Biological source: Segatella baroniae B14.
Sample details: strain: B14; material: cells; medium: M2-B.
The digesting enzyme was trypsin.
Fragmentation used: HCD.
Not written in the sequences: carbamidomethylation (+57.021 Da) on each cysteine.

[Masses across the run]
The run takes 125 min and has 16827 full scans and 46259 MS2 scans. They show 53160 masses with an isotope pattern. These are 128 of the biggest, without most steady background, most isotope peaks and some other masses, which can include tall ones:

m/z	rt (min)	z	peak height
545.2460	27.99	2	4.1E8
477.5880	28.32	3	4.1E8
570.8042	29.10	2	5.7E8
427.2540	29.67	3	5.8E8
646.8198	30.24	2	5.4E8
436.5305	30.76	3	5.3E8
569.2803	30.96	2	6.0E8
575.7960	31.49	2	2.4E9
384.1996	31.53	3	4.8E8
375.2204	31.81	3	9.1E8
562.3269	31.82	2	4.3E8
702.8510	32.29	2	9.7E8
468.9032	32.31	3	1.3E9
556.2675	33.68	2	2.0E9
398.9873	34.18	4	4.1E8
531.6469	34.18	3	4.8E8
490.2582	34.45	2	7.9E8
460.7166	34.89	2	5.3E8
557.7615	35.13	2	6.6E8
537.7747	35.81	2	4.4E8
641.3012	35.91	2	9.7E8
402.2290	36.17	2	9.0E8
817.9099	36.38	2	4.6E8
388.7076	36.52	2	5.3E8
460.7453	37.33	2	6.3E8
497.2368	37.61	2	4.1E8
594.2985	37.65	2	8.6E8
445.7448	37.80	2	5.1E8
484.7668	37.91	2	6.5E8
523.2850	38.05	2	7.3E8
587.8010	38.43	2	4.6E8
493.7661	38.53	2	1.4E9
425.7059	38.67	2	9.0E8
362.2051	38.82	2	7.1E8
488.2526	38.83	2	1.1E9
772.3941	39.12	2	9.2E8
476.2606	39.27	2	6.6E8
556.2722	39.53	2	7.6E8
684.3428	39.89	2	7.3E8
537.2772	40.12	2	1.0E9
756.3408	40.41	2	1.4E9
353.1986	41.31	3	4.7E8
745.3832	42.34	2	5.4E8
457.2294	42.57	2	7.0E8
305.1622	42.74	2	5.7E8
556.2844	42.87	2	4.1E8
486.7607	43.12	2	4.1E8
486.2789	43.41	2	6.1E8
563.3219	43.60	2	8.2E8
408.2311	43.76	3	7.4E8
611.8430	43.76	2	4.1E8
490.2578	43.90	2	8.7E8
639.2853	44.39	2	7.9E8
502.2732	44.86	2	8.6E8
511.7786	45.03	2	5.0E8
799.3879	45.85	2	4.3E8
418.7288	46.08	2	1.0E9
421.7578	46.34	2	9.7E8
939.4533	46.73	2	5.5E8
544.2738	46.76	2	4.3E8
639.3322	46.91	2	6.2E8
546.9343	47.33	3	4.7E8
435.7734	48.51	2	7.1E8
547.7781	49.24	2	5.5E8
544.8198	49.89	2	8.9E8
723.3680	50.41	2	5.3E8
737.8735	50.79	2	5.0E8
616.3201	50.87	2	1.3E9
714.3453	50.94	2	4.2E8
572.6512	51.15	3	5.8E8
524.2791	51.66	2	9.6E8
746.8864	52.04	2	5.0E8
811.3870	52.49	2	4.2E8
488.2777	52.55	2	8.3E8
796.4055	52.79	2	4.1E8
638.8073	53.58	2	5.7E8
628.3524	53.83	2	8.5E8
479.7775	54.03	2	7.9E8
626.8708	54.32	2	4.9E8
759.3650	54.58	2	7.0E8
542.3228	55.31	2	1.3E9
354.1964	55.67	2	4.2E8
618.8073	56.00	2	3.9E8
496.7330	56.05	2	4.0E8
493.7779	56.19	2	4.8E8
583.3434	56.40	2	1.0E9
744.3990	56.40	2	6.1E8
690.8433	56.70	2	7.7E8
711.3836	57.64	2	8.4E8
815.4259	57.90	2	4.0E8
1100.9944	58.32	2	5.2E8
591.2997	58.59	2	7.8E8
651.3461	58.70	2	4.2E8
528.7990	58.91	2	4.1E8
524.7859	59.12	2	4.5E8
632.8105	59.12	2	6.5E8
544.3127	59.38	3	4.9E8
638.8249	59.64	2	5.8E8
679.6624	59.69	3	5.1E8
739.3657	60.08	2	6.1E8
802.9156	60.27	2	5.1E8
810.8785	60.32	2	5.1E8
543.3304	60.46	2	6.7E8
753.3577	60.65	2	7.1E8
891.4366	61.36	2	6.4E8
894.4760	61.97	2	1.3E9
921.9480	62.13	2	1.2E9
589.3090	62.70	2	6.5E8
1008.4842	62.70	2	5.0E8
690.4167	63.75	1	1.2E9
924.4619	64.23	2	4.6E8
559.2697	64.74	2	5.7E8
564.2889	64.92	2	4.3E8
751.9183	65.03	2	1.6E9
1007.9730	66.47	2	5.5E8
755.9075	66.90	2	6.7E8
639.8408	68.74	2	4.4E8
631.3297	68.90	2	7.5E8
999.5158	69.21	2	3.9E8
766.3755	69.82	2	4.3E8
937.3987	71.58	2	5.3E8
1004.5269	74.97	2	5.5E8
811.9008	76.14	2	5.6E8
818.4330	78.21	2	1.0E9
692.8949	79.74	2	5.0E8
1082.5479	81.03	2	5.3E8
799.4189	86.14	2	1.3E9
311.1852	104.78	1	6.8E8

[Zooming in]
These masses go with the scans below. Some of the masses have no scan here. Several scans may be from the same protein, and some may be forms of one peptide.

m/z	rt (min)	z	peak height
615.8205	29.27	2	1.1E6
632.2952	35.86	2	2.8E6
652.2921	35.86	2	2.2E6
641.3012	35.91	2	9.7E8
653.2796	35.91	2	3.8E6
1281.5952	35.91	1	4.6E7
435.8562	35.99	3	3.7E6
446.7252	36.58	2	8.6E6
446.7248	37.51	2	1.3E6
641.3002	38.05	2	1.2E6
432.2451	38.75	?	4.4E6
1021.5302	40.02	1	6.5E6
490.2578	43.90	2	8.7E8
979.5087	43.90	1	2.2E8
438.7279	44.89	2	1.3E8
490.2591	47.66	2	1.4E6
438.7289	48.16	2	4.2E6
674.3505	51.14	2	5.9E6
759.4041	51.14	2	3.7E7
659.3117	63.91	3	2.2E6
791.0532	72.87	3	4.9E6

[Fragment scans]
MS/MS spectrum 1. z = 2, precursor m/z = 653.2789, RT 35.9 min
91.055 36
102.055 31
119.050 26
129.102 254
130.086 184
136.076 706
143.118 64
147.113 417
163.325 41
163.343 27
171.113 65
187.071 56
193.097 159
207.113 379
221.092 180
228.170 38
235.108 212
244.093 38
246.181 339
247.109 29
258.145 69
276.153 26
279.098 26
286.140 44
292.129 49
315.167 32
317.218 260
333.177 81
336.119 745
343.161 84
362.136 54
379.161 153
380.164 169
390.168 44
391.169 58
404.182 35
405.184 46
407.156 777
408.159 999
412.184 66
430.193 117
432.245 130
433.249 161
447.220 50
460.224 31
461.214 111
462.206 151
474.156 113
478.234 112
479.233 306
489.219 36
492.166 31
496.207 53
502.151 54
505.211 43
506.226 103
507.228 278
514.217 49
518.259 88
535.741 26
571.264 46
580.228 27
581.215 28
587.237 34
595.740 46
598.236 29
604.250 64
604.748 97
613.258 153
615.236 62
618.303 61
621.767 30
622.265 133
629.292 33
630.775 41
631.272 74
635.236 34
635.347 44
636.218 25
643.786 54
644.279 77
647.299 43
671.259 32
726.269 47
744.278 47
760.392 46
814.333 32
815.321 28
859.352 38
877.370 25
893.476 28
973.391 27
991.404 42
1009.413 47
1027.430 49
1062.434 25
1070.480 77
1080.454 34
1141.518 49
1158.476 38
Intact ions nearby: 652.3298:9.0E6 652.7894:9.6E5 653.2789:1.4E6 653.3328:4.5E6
Best match: YAGTELEANGEK + an aluminium ion in place of three protons (+23.958 Da) (site open), good
Annotation: 147.113 is y1, 276.153 is y2, 333.177 is y3, 447.220 is y4, 518.259 is y5, 647.299 is y6, 760.392 is y7, 235.108 is b2, 292.129 is b3, 973.391 is b9, 129.102 is y1-H2O, 130.086 is y1-NH3, 258.145 is y2-H2O, 315.167 is y3-H2O, 430.193 is y4-NH3, 629.292 is y6-H2O, 207.113 is a2, 644.279 is prec-H2O++, 102.055 is imm. E, 136.076 is imm. Y

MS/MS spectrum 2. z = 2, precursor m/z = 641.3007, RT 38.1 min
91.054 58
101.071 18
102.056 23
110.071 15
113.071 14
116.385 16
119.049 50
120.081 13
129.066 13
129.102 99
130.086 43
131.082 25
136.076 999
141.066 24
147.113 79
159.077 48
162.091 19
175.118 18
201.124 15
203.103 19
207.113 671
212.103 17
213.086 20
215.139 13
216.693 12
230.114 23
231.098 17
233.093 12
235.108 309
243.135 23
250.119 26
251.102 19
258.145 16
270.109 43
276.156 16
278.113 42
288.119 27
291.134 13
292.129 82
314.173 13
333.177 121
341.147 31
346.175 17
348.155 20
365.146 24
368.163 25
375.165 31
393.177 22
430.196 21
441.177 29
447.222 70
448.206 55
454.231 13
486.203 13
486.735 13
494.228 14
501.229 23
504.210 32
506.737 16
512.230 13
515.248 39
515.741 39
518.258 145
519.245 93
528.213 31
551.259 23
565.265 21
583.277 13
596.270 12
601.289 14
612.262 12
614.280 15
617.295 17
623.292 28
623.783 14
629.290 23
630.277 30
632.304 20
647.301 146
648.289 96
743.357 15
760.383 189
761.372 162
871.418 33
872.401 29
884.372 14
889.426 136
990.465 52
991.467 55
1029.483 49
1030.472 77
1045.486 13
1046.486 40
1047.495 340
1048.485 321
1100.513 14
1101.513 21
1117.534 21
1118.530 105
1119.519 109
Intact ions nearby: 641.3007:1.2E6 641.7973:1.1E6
Against scan 1, this peptide measures about 23.96 Da lighter. Recurring here: scan 1's b3, y1, y2, y3, y4, y5, y6 and y7.
Best match: YAGTELEANGEK, firm
Annotation: 147.113 is y1, 276.156 is y2, 333.177 is y3, 447.222 is y4, 518.258 is y5, 647.301 is y6, 760.383 is y7, 889.426 is y8, 990.465 is y9, 1047.495 is y10, 1118.530 is y11, 235.108 is b2, 292.129 is b3, 393.177 is b4, 129.102 is y1-H2O, 130.086 is y1-NH3, 258.145 is y2-H2O, 430.196 is y4-NH3, 501.229 is y5-NH3, 629.290 is y6-H2O, 630.277 is y6-NH3, 743.357 is y7-NH3, 871.418 is y8-H2O, 872.401 is y8-NH3, 486.735 is y9-H2O++, 1029.483 is y10-H2O, 1030.472 is y10-NH3, 515.248 is y10-H2O++, 515.741 is y10-NH3++, 1100.513 is y11-H2O, 1101.513 is y11-NH3, 551.259 is y11-NH3++, 375.165 is b4-H2O, 504.210 is b5-H2O, 617.295 is b6-H2O, 207.113 is a2, 101.071 is int AG-CO, 129.066 is int AG, 131.082 is int GT-CO, 141.066 is int GT-H2O, 159.077 is int GT, 203.103 is int TE-CO, 212.103 is int AGT-H2O, 213.086 is int TE-H2O, 215.139 is int EL-CO, 230.114 is int AGT, 231.098 is int TE, 243.135 is int EL, 270.109 is int GTE-H2O, 288.119 is int GTE, 314.173 is int LEA, 102.056 is imm. E, 136.076 is imm. Y, 991.467 is y9 M+1

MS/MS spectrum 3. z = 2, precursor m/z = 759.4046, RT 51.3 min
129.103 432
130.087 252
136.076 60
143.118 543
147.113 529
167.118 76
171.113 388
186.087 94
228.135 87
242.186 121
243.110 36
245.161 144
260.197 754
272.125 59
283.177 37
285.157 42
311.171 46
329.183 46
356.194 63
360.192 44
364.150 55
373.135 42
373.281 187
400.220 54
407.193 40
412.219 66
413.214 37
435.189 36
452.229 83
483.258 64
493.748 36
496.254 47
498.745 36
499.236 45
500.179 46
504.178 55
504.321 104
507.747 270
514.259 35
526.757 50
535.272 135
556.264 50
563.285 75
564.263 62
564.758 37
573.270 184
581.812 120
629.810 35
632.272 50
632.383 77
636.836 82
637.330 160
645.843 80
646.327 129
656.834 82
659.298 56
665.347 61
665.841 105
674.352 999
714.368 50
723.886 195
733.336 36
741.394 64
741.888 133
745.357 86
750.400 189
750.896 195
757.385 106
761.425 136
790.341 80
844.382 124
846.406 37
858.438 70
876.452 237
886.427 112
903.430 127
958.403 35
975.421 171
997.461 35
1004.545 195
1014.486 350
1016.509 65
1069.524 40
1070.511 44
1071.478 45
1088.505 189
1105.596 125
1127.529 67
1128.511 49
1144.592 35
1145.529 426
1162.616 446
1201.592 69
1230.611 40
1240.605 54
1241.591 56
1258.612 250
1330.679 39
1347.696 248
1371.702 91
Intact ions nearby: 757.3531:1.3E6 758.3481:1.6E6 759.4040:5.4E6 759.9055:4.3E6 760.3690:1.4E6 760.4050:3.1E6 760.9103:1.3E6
Best match: AVGQGTKDEQMILK, firm
Annotation: 147.113 is y1, 260.197 is y2, 373.281 is y3, 504.321 is y4, 632.383 is y5, 761.425 is y6, 876.452 is y7, 1004.545 is y8, 1105.596 is y9, 1162.616 is y10, 581.812 is y10++, 645.843 is y11++, 1347.696 is y12, 674.352 is y12++, 723.886 is y13++, 171.113 is b2, 228.135 is b3, 356.194 is b4, 413.214 is b5, 514.259 is b6, 757.385 is b8, 886.427 is b9, 1014.486 is b10, 507.747 is b10++, 1145.529 is b11, 573.270 is b11++, 1258.612 is b12, 629.810 is b12++, 1371.702 is b13, 129.103 is y1-H2O, 130.087 is y1-NH3, 242.186 is y2-H2O, 858.438 is y7-H2O, 636.836 is y11-H2O++, 637.330 is y11-NH3++, 1330.679 is y12-NH3, 665.347 is y12-H2O++, 665.841 is y12-NH3++, 496.254 is b6-H2O, 997.461 is b10-NH3, 498.745 is b10-H2O++, 499.236 is b10-NH3++, 1128.511 is b11-NH3, 564.263 is b11-H2O++, 564.758 is b11-NH3++, 1240.605 is b12-H2O, 1241.591 is b12-NH3, 143.118 is a2, 1230.611 is a12, 750.400 is prec-H2O++, 750.896 is prec-NH3++, 186.087 is int GQ, 243.110 is int GQG, 285.157 is int VGQ, 373.135 is int DEQ, 504.178 is int DEQM

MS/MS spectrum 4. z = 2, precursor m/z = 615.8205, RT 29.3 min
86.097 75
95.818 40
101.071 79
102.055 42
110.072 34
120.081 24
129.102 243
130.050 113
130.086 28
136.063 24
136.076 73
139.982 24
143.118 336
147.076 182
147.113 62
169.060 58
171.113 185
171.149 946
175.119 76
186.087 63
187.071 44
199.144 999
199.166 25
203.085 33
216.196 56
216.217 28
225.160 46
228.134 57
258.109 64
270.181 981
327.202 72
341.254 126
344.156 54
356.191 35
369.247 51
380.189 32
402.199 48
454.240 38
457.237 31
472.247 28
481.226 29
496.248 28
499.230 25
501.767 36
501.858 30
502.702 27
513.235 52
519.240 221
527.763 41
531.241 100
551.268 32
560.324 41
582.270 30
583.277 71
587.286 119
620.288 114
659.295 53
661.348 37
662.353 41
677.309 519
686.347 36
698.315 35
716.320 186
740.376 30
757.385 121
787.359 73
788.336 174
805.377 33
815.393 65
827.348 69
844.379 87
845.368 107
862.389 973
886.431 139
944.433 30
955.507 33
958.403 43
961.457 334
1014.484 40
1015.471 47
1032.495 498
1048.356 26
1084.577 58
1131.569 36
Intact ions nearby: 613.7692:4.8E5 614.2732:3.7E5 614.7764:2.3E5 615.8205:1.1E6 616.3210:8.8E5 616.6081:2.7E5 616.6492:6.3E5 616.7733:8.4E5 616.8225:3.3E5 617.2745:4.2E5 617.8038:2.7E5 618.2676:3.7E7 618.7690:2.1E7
Best match: VVAVGQGTKDEQ, firm
Annotation: 147.076 is y1, 519.240 is y4, 620.288 is y5, 677.309 is y6, 862.389 is y8, 961.457 is y9, 1032.495 is y10, 1131.569 is y11, 199.144 is b2, 270.181 is b3, 369.247 is b4, 130.050 is y1-NH3, 258.109 is y2-H2O, 659.295 is y6-H2O, 787.359 is y7-H2O, 788.336 is y7-NH3, 844.379 is y8-H2O, 845.368 is y8-NH3, 944.433 is y9-NH3, 1014.484 is y10-H2O, 1015.471 is y10-NH3, 171.149 is a2, 341.254 is a4, 143.118 is int VA-CO, 171.113 is int VA, 186.087 is int GQ, 228.134 is int AVG, 327.202 is int VAVG, 344.156 is int GQGT, 356.191 is int AVGQ, 402.199 is int GTKD, 101.071 is imm. Q, 102.055 is imm. E

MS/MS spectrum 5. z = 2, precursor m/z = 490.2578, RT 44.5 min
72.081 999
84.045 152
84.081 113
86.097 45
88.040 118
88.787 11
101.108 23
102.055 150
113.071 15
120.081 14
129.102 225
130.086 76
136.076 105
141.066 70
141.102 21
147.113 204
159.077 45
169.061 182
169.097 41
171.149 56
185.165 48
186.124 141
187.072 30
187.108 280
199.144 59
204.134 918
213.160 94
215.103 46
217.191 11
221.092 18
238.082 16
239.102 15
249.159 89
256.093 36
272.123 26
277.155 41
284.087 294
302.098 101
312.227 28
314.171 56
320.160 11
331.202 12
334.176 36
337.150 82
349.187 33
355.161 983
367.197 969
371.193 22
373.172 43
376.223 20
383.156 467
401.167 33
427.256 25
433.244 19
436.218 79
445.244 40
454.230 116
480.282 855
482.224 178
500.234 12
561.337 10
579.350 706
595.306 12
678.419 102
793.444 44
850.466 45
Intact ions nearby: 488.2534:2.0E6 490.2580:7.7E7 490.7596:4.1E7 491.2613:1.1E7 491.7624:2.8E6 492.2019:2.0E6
Best match: EGDVVLYGK, firm
Annotation: 147.113 is y1, 204.134 is y2, 367.197 is y3, 480.282 is y4, 579.350 is y5, 678.419 is y6, 793.444 is y7, 850.466 is y8, 187.072 is b2, 302.098 is b3, 401.167 is b4, 500.234 is b5, 129.102 is y1-H2O, 130.086 is y1-NH3, 186.124 is y2-H2O, 187.108 is y2-NH3, 349.187 is y3-H2O, 331.202 is y6-NH3++, 169.061 is b2-H2O, 284.087 is b3-H2O, 383.156 is b4-H2O, 482.224 is b5-H2O, 595.306 is b6-H2O, 102.055 is a1, 159.077 is a2, 373.172 is a4, 171.149 is int VV-CO, 185.165 is int VL-CO, 199.144 is int VV, 213.160 is int VL, 215.103 is int DV, 221.092 is int YG, 249.159 is int LY-CO, 272.123 is int GDV, 277.155 is int LY, 312.227 is int VVL, 314.171 is int DVV, 334.176 is int LYG, 371.193 is int GDVV, 376.223 is int VLY, 427.256 is int DVVL, 433.244 is int VLYG, 72.081 is imm. V, 84.045 is imm. E-H2O, 84.081 is imm. K-NH3, 86.097 is imm. L/I, 88.040 is imm. D, 101.108 is imm. K, 136.076 is imm. Y

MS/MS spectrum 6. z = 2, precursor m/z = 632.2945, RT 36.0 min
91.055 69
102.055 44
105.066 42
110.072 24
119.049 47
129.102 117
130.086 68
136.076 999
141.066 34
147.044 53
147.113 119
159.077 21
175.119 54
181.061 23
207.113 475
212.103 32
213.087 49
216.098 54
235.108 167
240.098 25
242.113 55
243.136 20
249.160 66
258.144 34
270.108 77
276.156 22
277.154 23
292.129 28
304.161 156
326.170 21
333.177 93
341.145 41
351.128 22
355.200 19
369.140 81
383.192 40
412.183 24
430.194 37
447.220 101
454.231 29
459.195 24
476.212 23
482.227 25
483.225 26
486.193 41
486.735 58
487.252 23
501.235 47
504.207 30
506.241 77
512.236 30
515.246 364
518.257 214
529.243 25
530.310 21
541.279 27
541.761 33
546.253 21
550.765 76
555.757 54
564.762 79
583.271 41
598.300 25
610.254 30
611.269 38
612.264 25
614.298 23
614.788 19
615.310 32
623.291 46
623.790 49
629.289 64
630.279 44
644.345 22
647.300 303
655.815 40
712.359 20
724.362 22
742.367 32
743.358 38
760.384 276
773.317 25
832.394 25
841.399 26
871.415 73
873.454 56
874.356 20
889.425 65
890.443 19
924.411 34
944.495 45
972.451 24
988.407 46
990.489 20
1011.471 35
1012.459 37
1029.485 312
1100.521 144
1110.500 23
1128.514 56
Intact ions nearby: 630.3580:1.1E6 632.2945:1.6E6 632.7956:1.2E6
Against scan 2, the neutral mass is about 18.01 Da lighter. Shared peaks include scan 2's y1, y2, y3, y4, y5, y6, y7 and y8. Shifted by that mass: scan 2's y10 to 1029.485, y11 to 1100.521.
Best match: YAGT(-h2o)ELEANGEK, good
Annotation: 147.113 is y1, 276.156 is y2, 333.177 is y3, 447.220 is y4, 518.257 is y5, 647.300 is y6, 760.384 is y7, 889.425 is y8, 486.735 is y9++, 1029.485 is y10, 515.246 is y10++, 1100.521 is y11, 550.765 is y11++, 235.108 is b2, 292.129 is b3, 504.207 is b5, 129.102 is y1-H2O, 130.086 is y1-NH3, 258.144 is y2-H2O, 430.194 is y4-NH3, 501.235 is y5-NH3, 629.289 is y6-H2O, 630.279 is y6-NH3, 742.367 is y7-H2O, 743.358 is y7-NH3, 871.415 is y8-H2O, 1011.471 is y10-H2O, 1012.459 is y10-NH3, 506.241 is y10-H2O++, 541.761 is y11-H2O++, 207.113 is a2, 476.212 is a5, 623.291 is prec-H2O++, 141.066 is int GT(-h2o), 212.103 is int AGT(-h2o), 213.087 is int T(-h2o)E, 243.136 is int EL, 270.108 is int GT(-h2o)E, 326.170 is int T(-h2o)EL, 341.145 is int AGT(-h2o)E, 383.192 is int GT(-h2o)EL, 102.055 is imm. E, 136.076 is imm. Y, 623.790 is prec-H2O++ M+1

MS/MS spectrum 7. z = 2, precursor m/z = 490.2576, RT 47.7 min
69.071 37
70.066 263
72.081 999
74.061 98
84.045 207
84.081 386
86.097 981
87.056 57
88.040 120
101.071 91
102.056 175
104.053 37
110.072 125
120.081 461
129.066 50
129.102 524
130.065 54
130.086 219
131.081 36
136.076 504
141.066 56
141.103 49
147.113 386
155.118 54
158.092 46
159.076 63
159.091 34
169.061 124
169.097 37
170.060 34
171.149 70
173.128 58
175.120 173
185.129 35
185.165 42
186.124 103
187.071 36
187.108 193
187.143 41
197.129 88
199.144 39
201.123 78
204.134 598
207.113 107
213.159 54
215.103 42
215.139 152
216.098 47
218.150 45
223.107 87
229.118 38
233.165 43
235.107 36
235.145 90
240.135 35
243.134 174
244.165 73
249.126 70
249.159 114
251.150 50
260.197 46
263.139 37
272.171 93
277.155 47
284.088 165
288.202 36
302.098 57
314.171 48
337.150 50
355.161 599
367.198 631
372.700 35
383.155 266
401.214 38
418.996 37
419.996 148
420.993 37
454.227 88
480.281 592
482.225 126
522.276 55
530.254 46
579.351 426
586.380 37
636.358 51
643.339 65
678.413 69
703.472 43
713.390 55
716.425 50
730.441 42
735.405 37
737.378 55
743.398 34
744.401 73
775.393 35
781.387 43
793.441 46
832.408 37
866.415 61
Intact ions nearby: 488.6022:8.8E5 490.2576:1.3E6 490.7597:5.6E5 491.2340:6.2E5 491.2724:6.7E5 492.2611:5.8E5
The same precursor as scan 5, but 3 min later. The peaks in common include that scan's b3, y1, y2, y3, y4, y5, y6 and y7.
Best match: EGDVVLYGK, firm
Annotation: 147.113 is y1, 204.134 is y2, 367.198 is y3, 480.281 is y4, 579.351 is y5, 678.413 is y6, 793.441 is y7, 187.071 is b2, 302.098 is b3, 129.102 is y1-H2O, 130.086 is y1-NH3, 186.124 is y2-H2O, 187.108 is y2-NH3, 169.061 is b2-H2O, 284.088 is b3-H2O, 383.155 is b4-H2O, 482.225 is b5-H2O, 102.056 is a1, 159.076 is a2, 171.149 is int VV-CO, 185.165 is int VL-CO, 199.144 is int VV, 213.159 is int VL, 215.103 is int DV, 249.159 is int LY-CO, 277.155 is int LY, 314.171 is int DVV, 72.081 is imm. V, 84.045 is imm. E-H2O, 84.081 is imm. K-NH3, 86.097 is imm. L/I, 88.040 is imm. D, 136.076 is imm. Y

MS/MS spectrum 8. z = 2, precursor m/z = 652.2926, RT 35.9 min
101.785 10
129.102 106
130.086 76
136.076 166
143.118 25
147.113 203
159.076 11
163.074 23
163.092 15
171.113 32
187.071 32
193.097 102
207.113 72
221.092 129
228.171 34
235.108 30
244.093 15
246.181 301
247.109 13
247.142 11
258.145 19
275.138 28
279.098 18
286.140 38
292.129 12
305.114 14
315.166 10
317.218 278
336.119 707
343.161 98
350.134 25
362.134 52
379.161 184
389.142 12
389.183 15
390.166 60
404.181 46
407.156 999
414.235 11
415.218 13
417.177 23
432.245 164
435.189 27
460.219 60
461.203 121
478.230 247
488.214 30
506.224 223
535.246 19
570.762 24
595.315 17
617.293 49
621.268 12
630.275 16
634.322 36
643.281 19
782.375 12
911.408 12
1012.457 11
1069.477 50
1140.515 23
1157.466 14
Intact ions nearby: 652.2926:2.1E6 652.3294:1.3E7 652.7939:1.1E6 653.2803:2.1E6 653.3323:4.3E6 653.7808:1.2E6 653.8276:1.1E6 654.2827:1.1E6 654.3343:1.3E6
Relative to scan 2, the neutral mass is about 21.98 Da heavier. Shared peaks include scan 2's b2, b3 and y1. Moved by the same mass: that scan's y8 to 911.408, y9 to 1012.457, y10 to 1069.477, y11 to 1140.515.
Best match: YAGTELEANGEK with a sodium ion in place of a proton (+21.982 Da) (unlocalised), fair
Annotation: 147.113 is y1, 911.408 is y8, 1012.457 is y9, 1069.477 is y10, 535.246 is y10++, 1140.515 is y11, 570.762 is y11++, 235.108 is b2, 292.129 is b3, 1157.466 is b11, 129.102 is y1-H2O, 130.086 is y1-NH3, 258.145 is y2-H2O, 315.166 is y3-H2O, 617.293 is b6-H2O, 207.113 is a2, 643.281 is prec-H2O++, 136.076 is imm. Y

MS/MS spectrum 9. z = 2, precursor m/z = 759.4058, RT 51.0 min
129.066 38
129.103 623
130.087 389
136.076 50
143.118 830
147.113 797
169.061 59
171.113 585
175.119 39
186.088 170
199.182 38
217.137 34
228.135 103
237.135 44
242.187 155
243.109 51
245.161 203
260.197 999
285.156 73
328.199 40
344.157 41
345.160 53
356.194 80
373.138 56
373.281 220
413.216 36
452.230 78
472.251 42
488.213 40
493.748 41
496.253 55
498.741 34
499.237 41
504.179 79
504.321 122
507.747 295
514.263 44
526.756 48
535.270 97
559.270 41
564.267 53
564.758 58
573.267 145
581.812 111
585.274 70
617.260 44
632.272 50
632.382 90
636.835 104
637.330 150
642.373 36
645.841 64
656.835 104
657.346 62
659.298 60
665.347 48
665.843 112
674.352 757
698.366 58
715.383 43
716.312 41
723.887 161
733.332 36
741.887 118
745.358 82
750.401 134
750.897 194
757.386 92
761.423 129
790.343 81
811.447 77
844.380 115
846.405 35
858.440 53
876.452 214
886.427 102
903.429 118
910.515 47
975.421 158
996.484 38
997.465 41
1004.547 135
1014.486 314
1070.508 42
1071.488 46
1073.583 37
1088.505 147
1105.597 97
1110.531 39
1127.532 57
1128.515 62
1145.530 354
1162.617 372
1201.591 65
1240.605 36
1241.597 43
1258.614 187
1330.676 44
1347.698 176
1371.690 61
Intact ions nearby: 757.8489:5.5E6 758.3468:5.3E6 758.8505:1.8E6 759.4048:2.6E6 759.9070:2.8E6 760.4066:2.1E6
Same precursor as scan 3 and at about the same time. Recurring here: scan 3's y8, y9, y10, y10++, y11++, y12, y12++ and y13++.
Best match: AVGQGTKDEQMILK, firm
Annotation: 147.113 is y1, 260.197 is y2, 373.281 is y3, 504.321 is y4, 632.382 is y5, 761.423 is y6, 876.452 is y7, 1004.547 is y8, 1105.597 is y9, 1162.617 is y10, 581.812 is y10++, 645.841 is y11++, 1347.698 is y12, 674.352 is y12++, 723.887 is y13++, 171.113 is b2, 228.135 is b3, 356.194 is b4, 413.216 is b5, 514.263 is b6, 757.386 is b8, 886.427 is b9, 1014.486 is b10, 507.747 is b10++, 1145.530 is b11, 573.267 is b11++, 1258.614 is b12, 1371.690 is b13, 129.103 is y1-H2O, 130.087 is y1-NH3, 242.187 is y2-H2O, 858.440 is y7-H2O, 636.835 is y11-H2O++, 637.330 is y11-NH3++, 1330.676 is y12-NH3, 665.347 is y12-H2O++, 665.843 is y12-NH3++, 496.253 is b6-H2O, 996.484 is b10-H2O, 997.465 is b10-NH3, 498.741 is b10-H2O++, 499.237 is b10-NH3++, 564.267 is b11-H2O++, 564.758 is b11-NH3++, 1240.605 is b12-H2O, 1241.597 is b12-NH3, 143.118 is a2, 328.199 is a4, 750.401 is prec-H2O++, 750.897 is prec-NH3++, 186.088 is int GQ, 243.109 is int GQG, 285.156 is int VGQ, 344.157 is int GQGT, 373.138 is int DEQ, 504.179 is int DEQM

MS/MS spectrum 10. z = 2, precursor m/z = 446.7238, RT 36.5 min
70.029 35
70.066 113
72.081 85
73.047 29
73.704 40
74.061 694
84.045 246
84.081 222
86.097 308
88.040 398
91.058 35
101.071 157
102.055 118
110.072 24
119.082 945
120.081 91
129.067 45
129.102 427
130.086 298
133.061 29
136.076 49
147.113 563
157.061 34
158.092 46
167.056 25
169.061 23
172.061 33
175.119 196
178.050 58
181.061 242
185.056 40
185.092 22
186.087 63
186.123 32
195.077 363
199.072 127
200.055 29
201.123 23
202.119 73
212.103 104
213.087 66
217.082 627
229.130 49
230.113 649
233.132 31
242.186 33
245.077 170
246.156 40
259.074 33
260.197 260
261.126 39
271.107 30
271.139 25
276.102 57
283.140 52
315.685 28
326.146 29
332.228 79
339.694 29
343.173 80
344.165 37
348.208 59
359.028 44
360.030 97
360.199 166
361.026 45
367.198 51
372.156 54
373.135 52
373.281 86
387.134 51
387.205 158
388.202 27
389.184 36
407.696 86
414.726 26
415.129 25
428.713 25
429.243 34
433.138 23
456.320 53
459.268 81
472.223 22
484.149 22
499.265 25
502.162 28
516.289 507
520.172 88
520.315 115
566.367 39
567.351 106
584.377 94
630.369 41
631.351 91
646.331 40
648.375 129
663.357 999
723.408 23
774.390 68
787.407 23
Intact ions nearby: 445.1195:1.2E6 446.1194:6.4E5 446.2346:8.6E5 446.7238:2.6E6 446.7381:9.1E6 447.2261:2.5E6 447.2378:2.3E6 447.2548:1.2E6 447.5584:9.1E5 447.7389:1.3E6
Relative to scan 3, this peptide measures about 625.36 Da lighter. Shared peaks include that scan's y1, y2 and y3. Moved by the same mass: that scan's b11 to 520.172 (b4 here).
Best match: DEQM(ox)ILK, firm
Annotation: 147.113 is y1, 260.197 is y2, 373.281 is y3, 520.315 is y4, 648.375 is y5, 245.077 is b2, 373.135 is b3, 520.172 is b4, 129.102 is y1-H2O, 130.086 is y1-NH3, 242.186 is y2-H2O, 456.320 is y4-CH4SO, 584.377 is y5-CH4SO, 631.351 is y5-NH3, 502.162 is b4-H2O, 88.040 is a1, 217.082 is a2, 414.726 is prec-CH4SO++, 389.184 is int QM(ox)I, 84.045 is imm. E-H2O, 84.081 is imm. K-NH3, 86.097 is imm. L/I, 101.071 is imm. Q, 102.055 is imm. E
Another precursor seems to contribute: TQFGVNAR (2+, m/z 446.74): 175.119 is y1, 230.113 is b2, 246.156 is y2, 360.199 is y3, 459.268 is y4, 516.289 is y5, 663.357 is y6

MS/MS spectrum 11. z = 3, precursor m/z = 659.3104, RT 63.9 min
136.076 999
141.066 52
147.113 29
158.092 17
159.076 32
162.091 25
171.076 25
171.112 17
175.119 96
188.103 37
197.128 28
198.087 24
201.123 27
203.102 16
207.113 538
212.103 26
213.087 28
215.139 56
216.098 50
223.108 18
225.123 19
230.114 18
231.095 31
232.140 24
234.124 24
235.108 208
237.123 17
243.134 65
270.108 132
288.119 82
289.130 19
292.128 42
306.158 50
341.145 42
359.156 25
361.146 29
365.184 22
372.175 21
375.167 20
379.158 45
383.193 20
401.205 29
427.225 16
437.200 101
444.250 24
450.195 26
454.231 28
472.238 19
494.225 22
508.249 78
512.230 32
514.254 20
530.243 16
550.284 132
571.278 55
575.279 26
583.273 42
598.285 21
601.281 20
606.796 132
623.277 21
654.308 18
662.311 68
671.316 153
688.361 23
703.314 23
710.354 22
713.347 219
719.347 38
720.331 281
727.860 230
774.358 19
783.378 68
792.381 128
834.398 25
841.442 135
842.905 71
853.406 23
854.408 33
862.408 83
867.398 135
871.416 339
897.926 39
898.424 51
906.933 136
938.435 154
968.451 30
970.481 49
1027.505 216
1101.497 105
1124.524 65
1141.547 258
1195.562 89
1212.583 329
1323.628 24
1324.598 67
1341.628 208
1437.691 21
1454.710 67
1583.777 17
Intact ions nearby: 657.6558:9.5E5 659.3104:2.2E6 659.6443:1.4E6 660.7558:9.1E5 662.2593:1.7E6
Against scan 2, the neutral mass is about 694.32 Da heavier. The peaks in common include that scan's b2 and b3. Moved by the same mass: that scan's y1 to 841.442 (y6 here), y2 to 970.481 (y7 here), y3 to 1027.505 (y8 here), y4 to 1141.547 (y9 here), y5 to 1212.583 (y10 here).
Best match: YAGTELEANGEKYLMMR, firm
Annotation: 175.119 is y1, 306.158 is y2, 437.200 is y3, 550.284 is y4, 713.347 is y5, 841.442 is y6, 970.481 is y7, 1027.505 is y8, 514.254 is y8++, 1141.547 is y9, 571.278 is y9++, 1212.583 is y10, 606.796 is y10++, 1341.628 is y11, 671.316 is y11++, 1454.710 is y12, 727.860 is y12++, 792.381 is y13++, 842.905 is y14++, 871.416 is y15++, 906.933 is y16++, 235.108 is b2, 292.128 is b3, 158.092 is y1-NH3, 289.130 is y2-NH3, 1124.524 is y9-NH3, 1195.562 is y10-NH3, 598.285 is y10-NH3++, 1323.628 is y11-H2O, 1324.598 is y11-NH3, 662.311 is y11-H2O++, 1437.691 is y12-NH3, 719.347 is y12-NH3++, 783.378 is y13-H2O++, 834.398 is y14-NH3++, 862.408 is y15-H2O++, 897.926 is y16-H2O++, 898.424 is y16-NH3++, 375.167 is b4-H2O, 207.113 is a2, 141.066 is int GT-H2O, 159.076 is int GT, 203.102 is int TE-CO, 212.103 is int AGT-H2O, 213.087 is int TE-H2O, 215.139 is int EL-CO, 225.123 is int EL-H2O, 230.114 is int AGT, 231.095 is int TE, 243.134 is int EL, 270.108 is int GTE-H2O, 288.119 is int GTE, 359.156 is int AGTE, 372.175 is int ELE, 401.205 is int GTEL, 136.076 is imm. Y
Another precursor seems to contribute: NTYAFPDFEGR (2+, m/z 658.80): 216.098 is b2, 232.140 is y2, 379.158 is b3, 450.195 is b4, 508.249 is y4, 623.277 is y5, 720.331 is y6, 867.398 is y7, 938.435 is y8, 1101.497 is y9

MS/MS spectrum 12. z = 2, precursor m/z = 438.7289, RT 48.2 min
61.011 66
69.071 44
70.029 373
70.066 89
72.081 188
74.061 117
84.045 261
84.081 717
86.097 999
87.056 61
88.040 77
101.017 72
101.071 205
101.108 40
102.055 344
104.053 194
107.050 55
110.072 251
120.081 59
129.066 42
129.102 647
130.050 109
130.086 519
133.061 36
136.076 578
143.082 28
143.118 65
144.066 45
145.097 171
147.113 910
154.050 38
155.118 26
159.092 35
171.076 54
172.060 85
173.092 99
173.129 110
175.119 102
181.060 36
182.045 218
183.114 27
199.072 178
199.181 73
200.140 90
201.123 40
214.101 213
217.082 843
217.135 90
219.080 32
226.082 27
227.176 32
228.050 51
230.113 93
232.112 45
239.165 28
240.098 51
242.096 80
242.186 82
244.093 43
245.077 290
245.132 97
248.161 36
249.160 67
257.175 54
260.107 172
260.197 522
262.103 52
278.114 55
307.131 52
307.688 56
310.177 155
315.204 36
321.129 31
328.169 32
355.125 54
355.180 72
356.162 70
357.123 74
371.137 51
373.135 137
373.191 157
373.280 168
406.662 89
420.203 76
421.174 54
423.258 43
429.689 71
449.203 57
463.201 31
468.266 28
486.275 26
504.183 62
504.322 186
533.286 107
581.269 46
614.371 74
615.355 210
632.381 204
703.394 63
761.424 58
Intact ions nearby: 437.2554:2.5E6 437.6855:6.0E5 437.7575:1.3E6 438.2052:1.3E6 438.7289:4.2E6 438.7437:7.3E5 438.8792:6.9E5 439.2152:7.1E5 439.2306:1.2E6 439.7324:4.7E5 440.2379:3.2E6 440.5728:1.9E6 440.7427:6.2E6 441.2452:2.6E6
Compared with scan 10, the neutral mass is about 15.99 Da lighter. The peaks in common include that scan's b2, b3, y1, y2 and y3. Moved by the same mass: that scan's y4 to 504.322, y5 to 632.381.
Best match: DEQMILK, firm
Annotation: 147.113 is y1, 260.197 is y2, 373.280 is y3, 504.322 is y4, 632.381 is y5, 761.424 is y6, 245.077 is b2, 373.135 is b3, 129.102 is y1-H2O, 130.086 is y1-NH3, 242.186 is y2-H2O, 615.355 is y5-NH3, 355.125 is b3-H2O, 88.040 is a1, 217.082 is a2, 373.191 is int QMI, 486.275 is int QMIL, 84.045 is imm. E-H2O, 84.081 is imm. K-NH3, 86.097 is imm. L/I, 101.071 is imm. Q, 101.108 is imm. K, 102.055 is imm. E, 104.053 is imm. M

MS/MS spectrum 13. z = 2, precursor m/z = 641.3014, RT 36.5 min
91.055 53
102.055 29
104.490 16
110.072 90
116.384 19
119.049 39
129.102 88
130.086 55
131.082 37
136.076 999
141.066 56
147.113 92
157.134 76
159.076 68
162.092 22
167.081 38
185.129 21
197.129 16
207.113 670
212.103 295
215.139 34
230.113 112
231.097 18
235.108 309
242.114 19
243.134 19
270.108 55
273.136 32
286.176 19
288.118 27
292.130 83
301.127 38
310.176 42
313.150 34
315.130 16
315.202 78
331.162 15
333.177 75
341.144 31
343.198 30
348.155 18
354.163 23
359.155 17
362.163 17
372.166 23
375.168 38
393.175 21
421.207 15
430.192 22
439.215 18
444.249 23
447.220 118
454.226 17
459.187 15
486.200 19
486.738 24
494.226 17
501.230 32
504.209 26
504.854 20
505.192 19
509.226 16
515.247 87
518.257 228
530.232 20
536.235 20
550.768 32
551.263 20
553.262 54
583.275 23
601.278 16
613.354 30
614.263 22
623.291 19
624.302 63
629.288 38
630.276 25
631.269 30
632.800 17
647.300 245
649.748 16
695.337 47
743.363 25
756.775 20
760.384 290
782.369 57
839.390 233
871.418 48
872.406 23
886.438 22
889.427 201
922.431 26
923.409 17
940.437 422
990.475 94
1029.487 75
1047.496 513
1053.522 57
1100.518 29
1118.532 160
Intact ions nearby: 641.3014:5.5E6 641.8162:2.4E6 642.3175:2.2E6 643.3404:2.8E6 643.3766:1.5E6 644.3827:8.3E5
Same precursor as scan 2, but 2 min earlier. Recurring here: that scan's y4, y5, y6, y7, y8, y9, y10 and y11.
Best match: YAGTELEANGEK, firm
Annotation: 147.113 is y1, 333.177 is y3, 447.220 is y4, 518.257 is y5, 647.300 is y6, 760.384 is y7, 889.427 is y8, 990.475 is y9, 1047.496 is y10, 1118.532 is y11, 235.108 is b2, 292.130 is b3, 393.175 is b4, 129.102 is y1-H2O, 130.086 is y1-NH3, 430.192 is y4-NH3, 501.230 is y5-NH3, 629.288 is y6-H2O, 630.276 is y6-NH3, 743.363 is y7-NH3, 871.418 is y8-H2O, 872.406 is y8-NH3, 486.738 is y9-H2O++, 1029.487 is y10-H2O, 515.247 is y10-H2O++, 1100.518 is y11-H2O, 550.768 is y11-H2O++, 551.263 is y11-NH3++, 375.168 is b4-H2O, 504.209 is b5-H2O, 207.113 is a2, 131.082 is int GT-CO, 141.066 is int GT-H2O, 159.076 is int GT, 212.103 is int AGT-H2O, 215.139 is int EL-CO, 230.113 is int AGT, 231.097 is int TE, 243.134 is int EL, 270.108 is int GTE-H2O, 288.118 is int GTE, 315.130 is int EAN, 359.155 is int AGTE, 102.055 is imm. E, 136.076 is imm. Y

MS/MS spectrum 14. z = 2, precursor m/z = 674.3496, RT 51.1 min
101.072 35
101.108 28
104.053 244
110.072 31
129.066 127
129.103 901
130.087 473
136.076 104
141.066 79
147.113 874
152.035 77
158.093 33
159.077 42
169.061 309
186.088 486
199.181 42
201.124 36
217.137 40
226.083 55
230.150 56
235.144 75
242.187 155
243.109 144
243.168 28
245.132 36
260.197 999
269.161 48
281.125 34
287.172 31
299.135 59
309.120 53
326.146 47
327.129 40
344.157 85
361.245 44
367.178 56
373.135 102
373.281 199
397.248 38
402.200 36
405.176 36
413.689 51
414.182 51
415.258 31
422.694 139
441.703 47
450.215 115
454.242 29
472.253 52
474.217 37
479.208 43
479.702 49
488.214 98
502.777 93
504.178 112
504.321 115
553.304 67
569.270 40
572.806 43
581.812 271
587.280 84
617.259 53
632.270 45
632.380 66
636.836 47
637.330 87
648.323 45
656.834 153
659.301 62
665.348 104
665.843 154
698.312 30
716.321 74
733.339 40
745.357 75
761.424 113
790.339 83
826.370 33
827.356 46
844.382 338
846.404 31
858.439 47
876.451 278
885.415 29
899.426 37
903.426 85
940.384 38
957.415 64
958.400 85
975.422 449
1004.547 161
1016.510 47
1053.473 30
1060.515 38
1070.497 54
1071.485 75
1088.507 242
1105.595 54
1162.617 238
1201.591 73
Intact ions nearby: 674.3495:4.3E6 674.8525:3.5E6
Against scan 3, the neutral mass is about 170.11 Da lighter. The two peak together, so the shorter may have broken off the longer in the ion source. Recurring here: that scan's y4, y5, y6, y7, y8, y9, y10 and y10++. Shifted by that mass: that scan's b4 to 186.088 (b2 here), b5 to 243.109 (b3 here), b6 to 344.157 (b4 here), b8 to 587.280 (b6 here), b9 to 716.321 (b7 here).
Best match: GQGTKDEQMILK, firm
Annotation: 147.113 is y1, 260.197 is y2, 373.281 is y3, 504.321 is y4, 632.380 is y5, 761.424 is y6, 876.451 is y7, 1004.547 is y8, 502.777 is y8++, 1105.595 is y9, 553.304 is y9++, 1162.617 is y10, 581.812 is y10++, 186.088 is b2, 243.109 is b3, 344.157 is b4, 472.253 is b5, 587.280 is b6, 716.321 is b7, 844.382 is b8, 422.694 is b8++, 975.422 is b9, 488.214 is b9++, 1088.507 is b10, 1201.591 is b11, 129.103 is y1-H2O, 130.087 is y1-NH3, 242.187 is y2-H2O, 243.168 is y2-NH3, 858.439 is y7-H2O, 572.806 is y10-H2O++, 636.836 is y11-H2O++, 637.330 is y11-NH3++, 169.061 is b2-NH3, 226.083 is b3-NH3, 326.146 is b4-H2O, 327.129 is b4-NH3, 454.242 is b5-H2O, 569.270 is b6-H2O, 698.312 is b7-H2O, 826.370 is b8-H2O, 827.356 is b8-NH3, 413.689 is b8-H2O++, 414.182 is b8-NH3++, 957.415 is b9-H2O, 958.400 is b9-NH3, 479.208 is b9-H2O++, 479.702 is b9-NH3++, 1070.497 is b10-H2O, 1071.485 is b10-NH3, 158.093 is a2, 1060.515 is a10, 665.348 is prec-H2O++, 665.843 is prec-NH3++, 141.066 is int GT-H2O, 159.077 is int GT, 217.137 is int MI-CO, 230.150 is int TK, 245.132 is int MI, 269.161 is int GTK-H2O, 287.172 is int GTK, 373.135 is int DEQ, 402.200 is int GTKD, 474.217 is int TKDE, 504.178 is int DEQM, 101.072 is imm. Q, 101.108 is imm. K, 104.053 is imm. M

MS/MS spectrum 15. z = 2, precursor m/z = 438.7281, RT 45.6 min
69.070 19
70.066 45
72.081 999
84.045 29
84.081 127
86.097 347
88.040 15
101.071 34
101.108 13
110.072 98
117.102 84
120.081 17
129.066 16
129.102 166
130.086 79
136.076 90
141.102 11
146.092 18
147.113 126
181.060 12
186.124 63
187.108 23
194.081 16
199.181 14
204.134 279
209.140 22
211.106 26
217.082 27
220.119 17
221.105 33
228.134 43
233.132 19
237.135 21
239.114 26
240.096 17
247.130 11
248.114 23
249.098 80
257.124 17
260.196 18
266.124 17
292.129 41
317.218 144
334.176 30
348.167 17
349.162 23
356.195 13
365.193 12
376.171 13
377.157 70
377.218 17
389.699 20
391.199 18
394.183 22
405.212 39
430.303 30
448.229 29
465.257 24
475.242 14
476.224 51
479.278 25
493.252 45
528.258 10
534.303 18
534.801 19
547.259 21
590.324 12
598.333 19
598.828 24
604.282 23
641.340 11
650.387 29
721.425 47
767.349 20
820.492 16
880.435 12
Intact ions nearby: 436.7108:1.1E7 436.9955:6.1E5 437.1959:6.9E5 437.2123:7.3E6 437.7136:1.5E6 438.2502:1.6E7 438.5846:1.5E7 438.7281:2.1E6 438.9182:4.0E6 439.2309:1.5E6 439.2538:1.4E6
Best match: DEQMILK, fair
Annotation: 147.113 is y1, 260.196 is y2, 129.102 is y1-H2O, 130.086 is y1-NH3, 88.040 is a1, 217.082 is a2, 84.045 is imm. E-H2O, 84.081 is imm. K-NH3, 86.097 is imm. L/I, 101.071 is imm. Q, 101.108 is imm. K
Another precursor seems to contribute: VQQHVAGYIIGK (3+, m/z 438.25): 204.134 is y2, 228.134 is b2, 317.218 is y3, 356.195 is b3, 430.303 is y4, 493.252 is b4, 650.387 is y6, 721.425 is y7, 820.492 is y8

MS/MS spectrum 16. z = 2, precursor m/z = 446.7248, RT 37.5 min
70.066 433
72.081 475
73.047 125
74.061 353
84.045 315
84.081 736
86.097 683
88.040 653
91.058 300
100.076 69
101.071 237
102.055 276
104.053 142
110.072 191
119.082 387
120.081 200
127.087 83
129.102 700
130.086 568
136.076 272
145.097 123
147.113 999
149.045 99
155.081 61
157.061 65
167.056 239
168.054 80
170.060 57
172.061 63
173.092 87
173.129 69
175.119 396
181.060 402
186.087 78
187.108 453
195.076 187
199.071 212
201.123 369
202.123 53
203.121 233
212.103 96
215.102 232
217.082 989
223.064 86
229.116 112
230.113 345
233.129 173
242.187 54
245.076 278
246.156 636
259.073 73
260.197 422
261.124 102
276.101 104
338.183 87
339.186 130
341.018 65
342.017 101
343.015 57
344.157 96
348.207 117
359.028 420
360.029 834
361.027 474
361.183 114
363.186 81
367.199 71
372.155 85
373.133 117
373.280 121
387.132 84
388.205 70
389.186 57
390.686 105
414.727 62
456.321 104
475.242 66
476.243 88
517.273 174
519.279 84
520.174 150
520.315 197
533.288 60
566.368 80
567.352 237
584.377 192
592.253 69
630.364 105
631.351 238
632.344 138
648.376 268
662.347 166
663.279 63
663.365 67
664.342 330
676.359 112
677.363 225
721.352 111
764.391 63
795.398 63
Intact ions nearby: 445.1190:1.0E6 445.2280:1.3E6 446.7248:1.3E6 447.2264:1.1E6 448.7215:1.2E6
The same precursor as scan 10. Shared peaks include scan 10's b2, b3, b4, y1, y2, y3, y4 and y5.
Best match: DEQM(ox)ILK, firm
Annotation: 147.113 is y1, 260.197 is y2, 373.280 is y3, 520.315 is y4, 648.376 is y5, 245.076 is b2, 373.133 is b3, 520.174 is b4, 129.102 is y1-H2O, 130.086 is y1-NH3, 242.187 is y2-H2O, 456.321 is y4-CH4SO, 584.377 is y5-CH4SO, 631.351 is y5-NH3, 88.040 is a1, 217.082 is a2, 414.727 is prec-CH4SO++, 389.186 is int QM(ox)I, 84.045 is imm. E-H2O, 84.081 is imm. K-NH3, 86.097 is imm. L/I, 101.071 is imm. Q, 102.055 is imm. E, 104.053 is imm. M

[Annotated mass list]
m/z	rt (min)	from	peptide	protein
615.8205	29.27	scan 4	VVAVGQGTKDEQ	groS
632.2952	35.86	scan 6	YAGT(-h2o)ELEANGEK	groS
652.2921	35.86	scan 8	YAGTELEANGEK, carrying a sodium ion in place of a proton (+21.982 Da) at an undetermined site (uncertain)	groS, if the peptide is right
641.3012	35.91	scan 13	YAGTELEANGEK	groS
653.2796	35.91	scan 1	YAGTELEANGEK + an aluminium ion in place of three protons (+23.958 Da) (site open)	groS
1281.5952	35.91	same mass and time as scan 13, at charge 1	YAGTELEANGEK	groS
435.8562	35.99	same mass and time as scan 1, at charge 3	YAGTELEANGEK, carrying an aluminium ion in place of three protons (+23.958 Da) at an undetermined site	groS
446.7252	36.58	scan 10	DEQM(ox)ILK	groS
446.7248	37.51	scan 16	DEQM(ox)ILK	groS
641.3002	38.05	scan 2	YAGTELEANGEK	groS
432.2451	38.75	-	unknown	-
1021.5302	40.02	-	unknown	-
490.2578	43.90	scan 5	EGDVVLYGK	groS
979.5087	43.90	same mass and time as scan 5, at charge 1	EGDVVLYGK	groS
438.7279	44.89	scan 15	DEQMILK (uncertain)	groS, if the peptide is right
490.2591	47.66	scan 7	EGDVVLYGK	groS
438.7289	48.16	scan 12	DEQMILK	groS
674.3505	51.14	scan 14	GQGTKDEQMILK	groS
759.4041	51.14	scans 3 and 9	AVGQGTKDEQMILK	groS
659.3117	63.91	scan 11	YAGTELEANGEKYLMMR	groS
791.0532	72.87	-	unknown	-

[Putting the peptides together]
- Scans 1, 2, 3, 4, 5, 6, 7, 9, 10, 11, 12, 13, 14 and 16: 7 peptides of Co-chaperonin GroES (groS, D8DZI5, Segatella baroniae). These scans cover residues 39-80 of its 90 residues. Scans 8 and 15 may belong here too.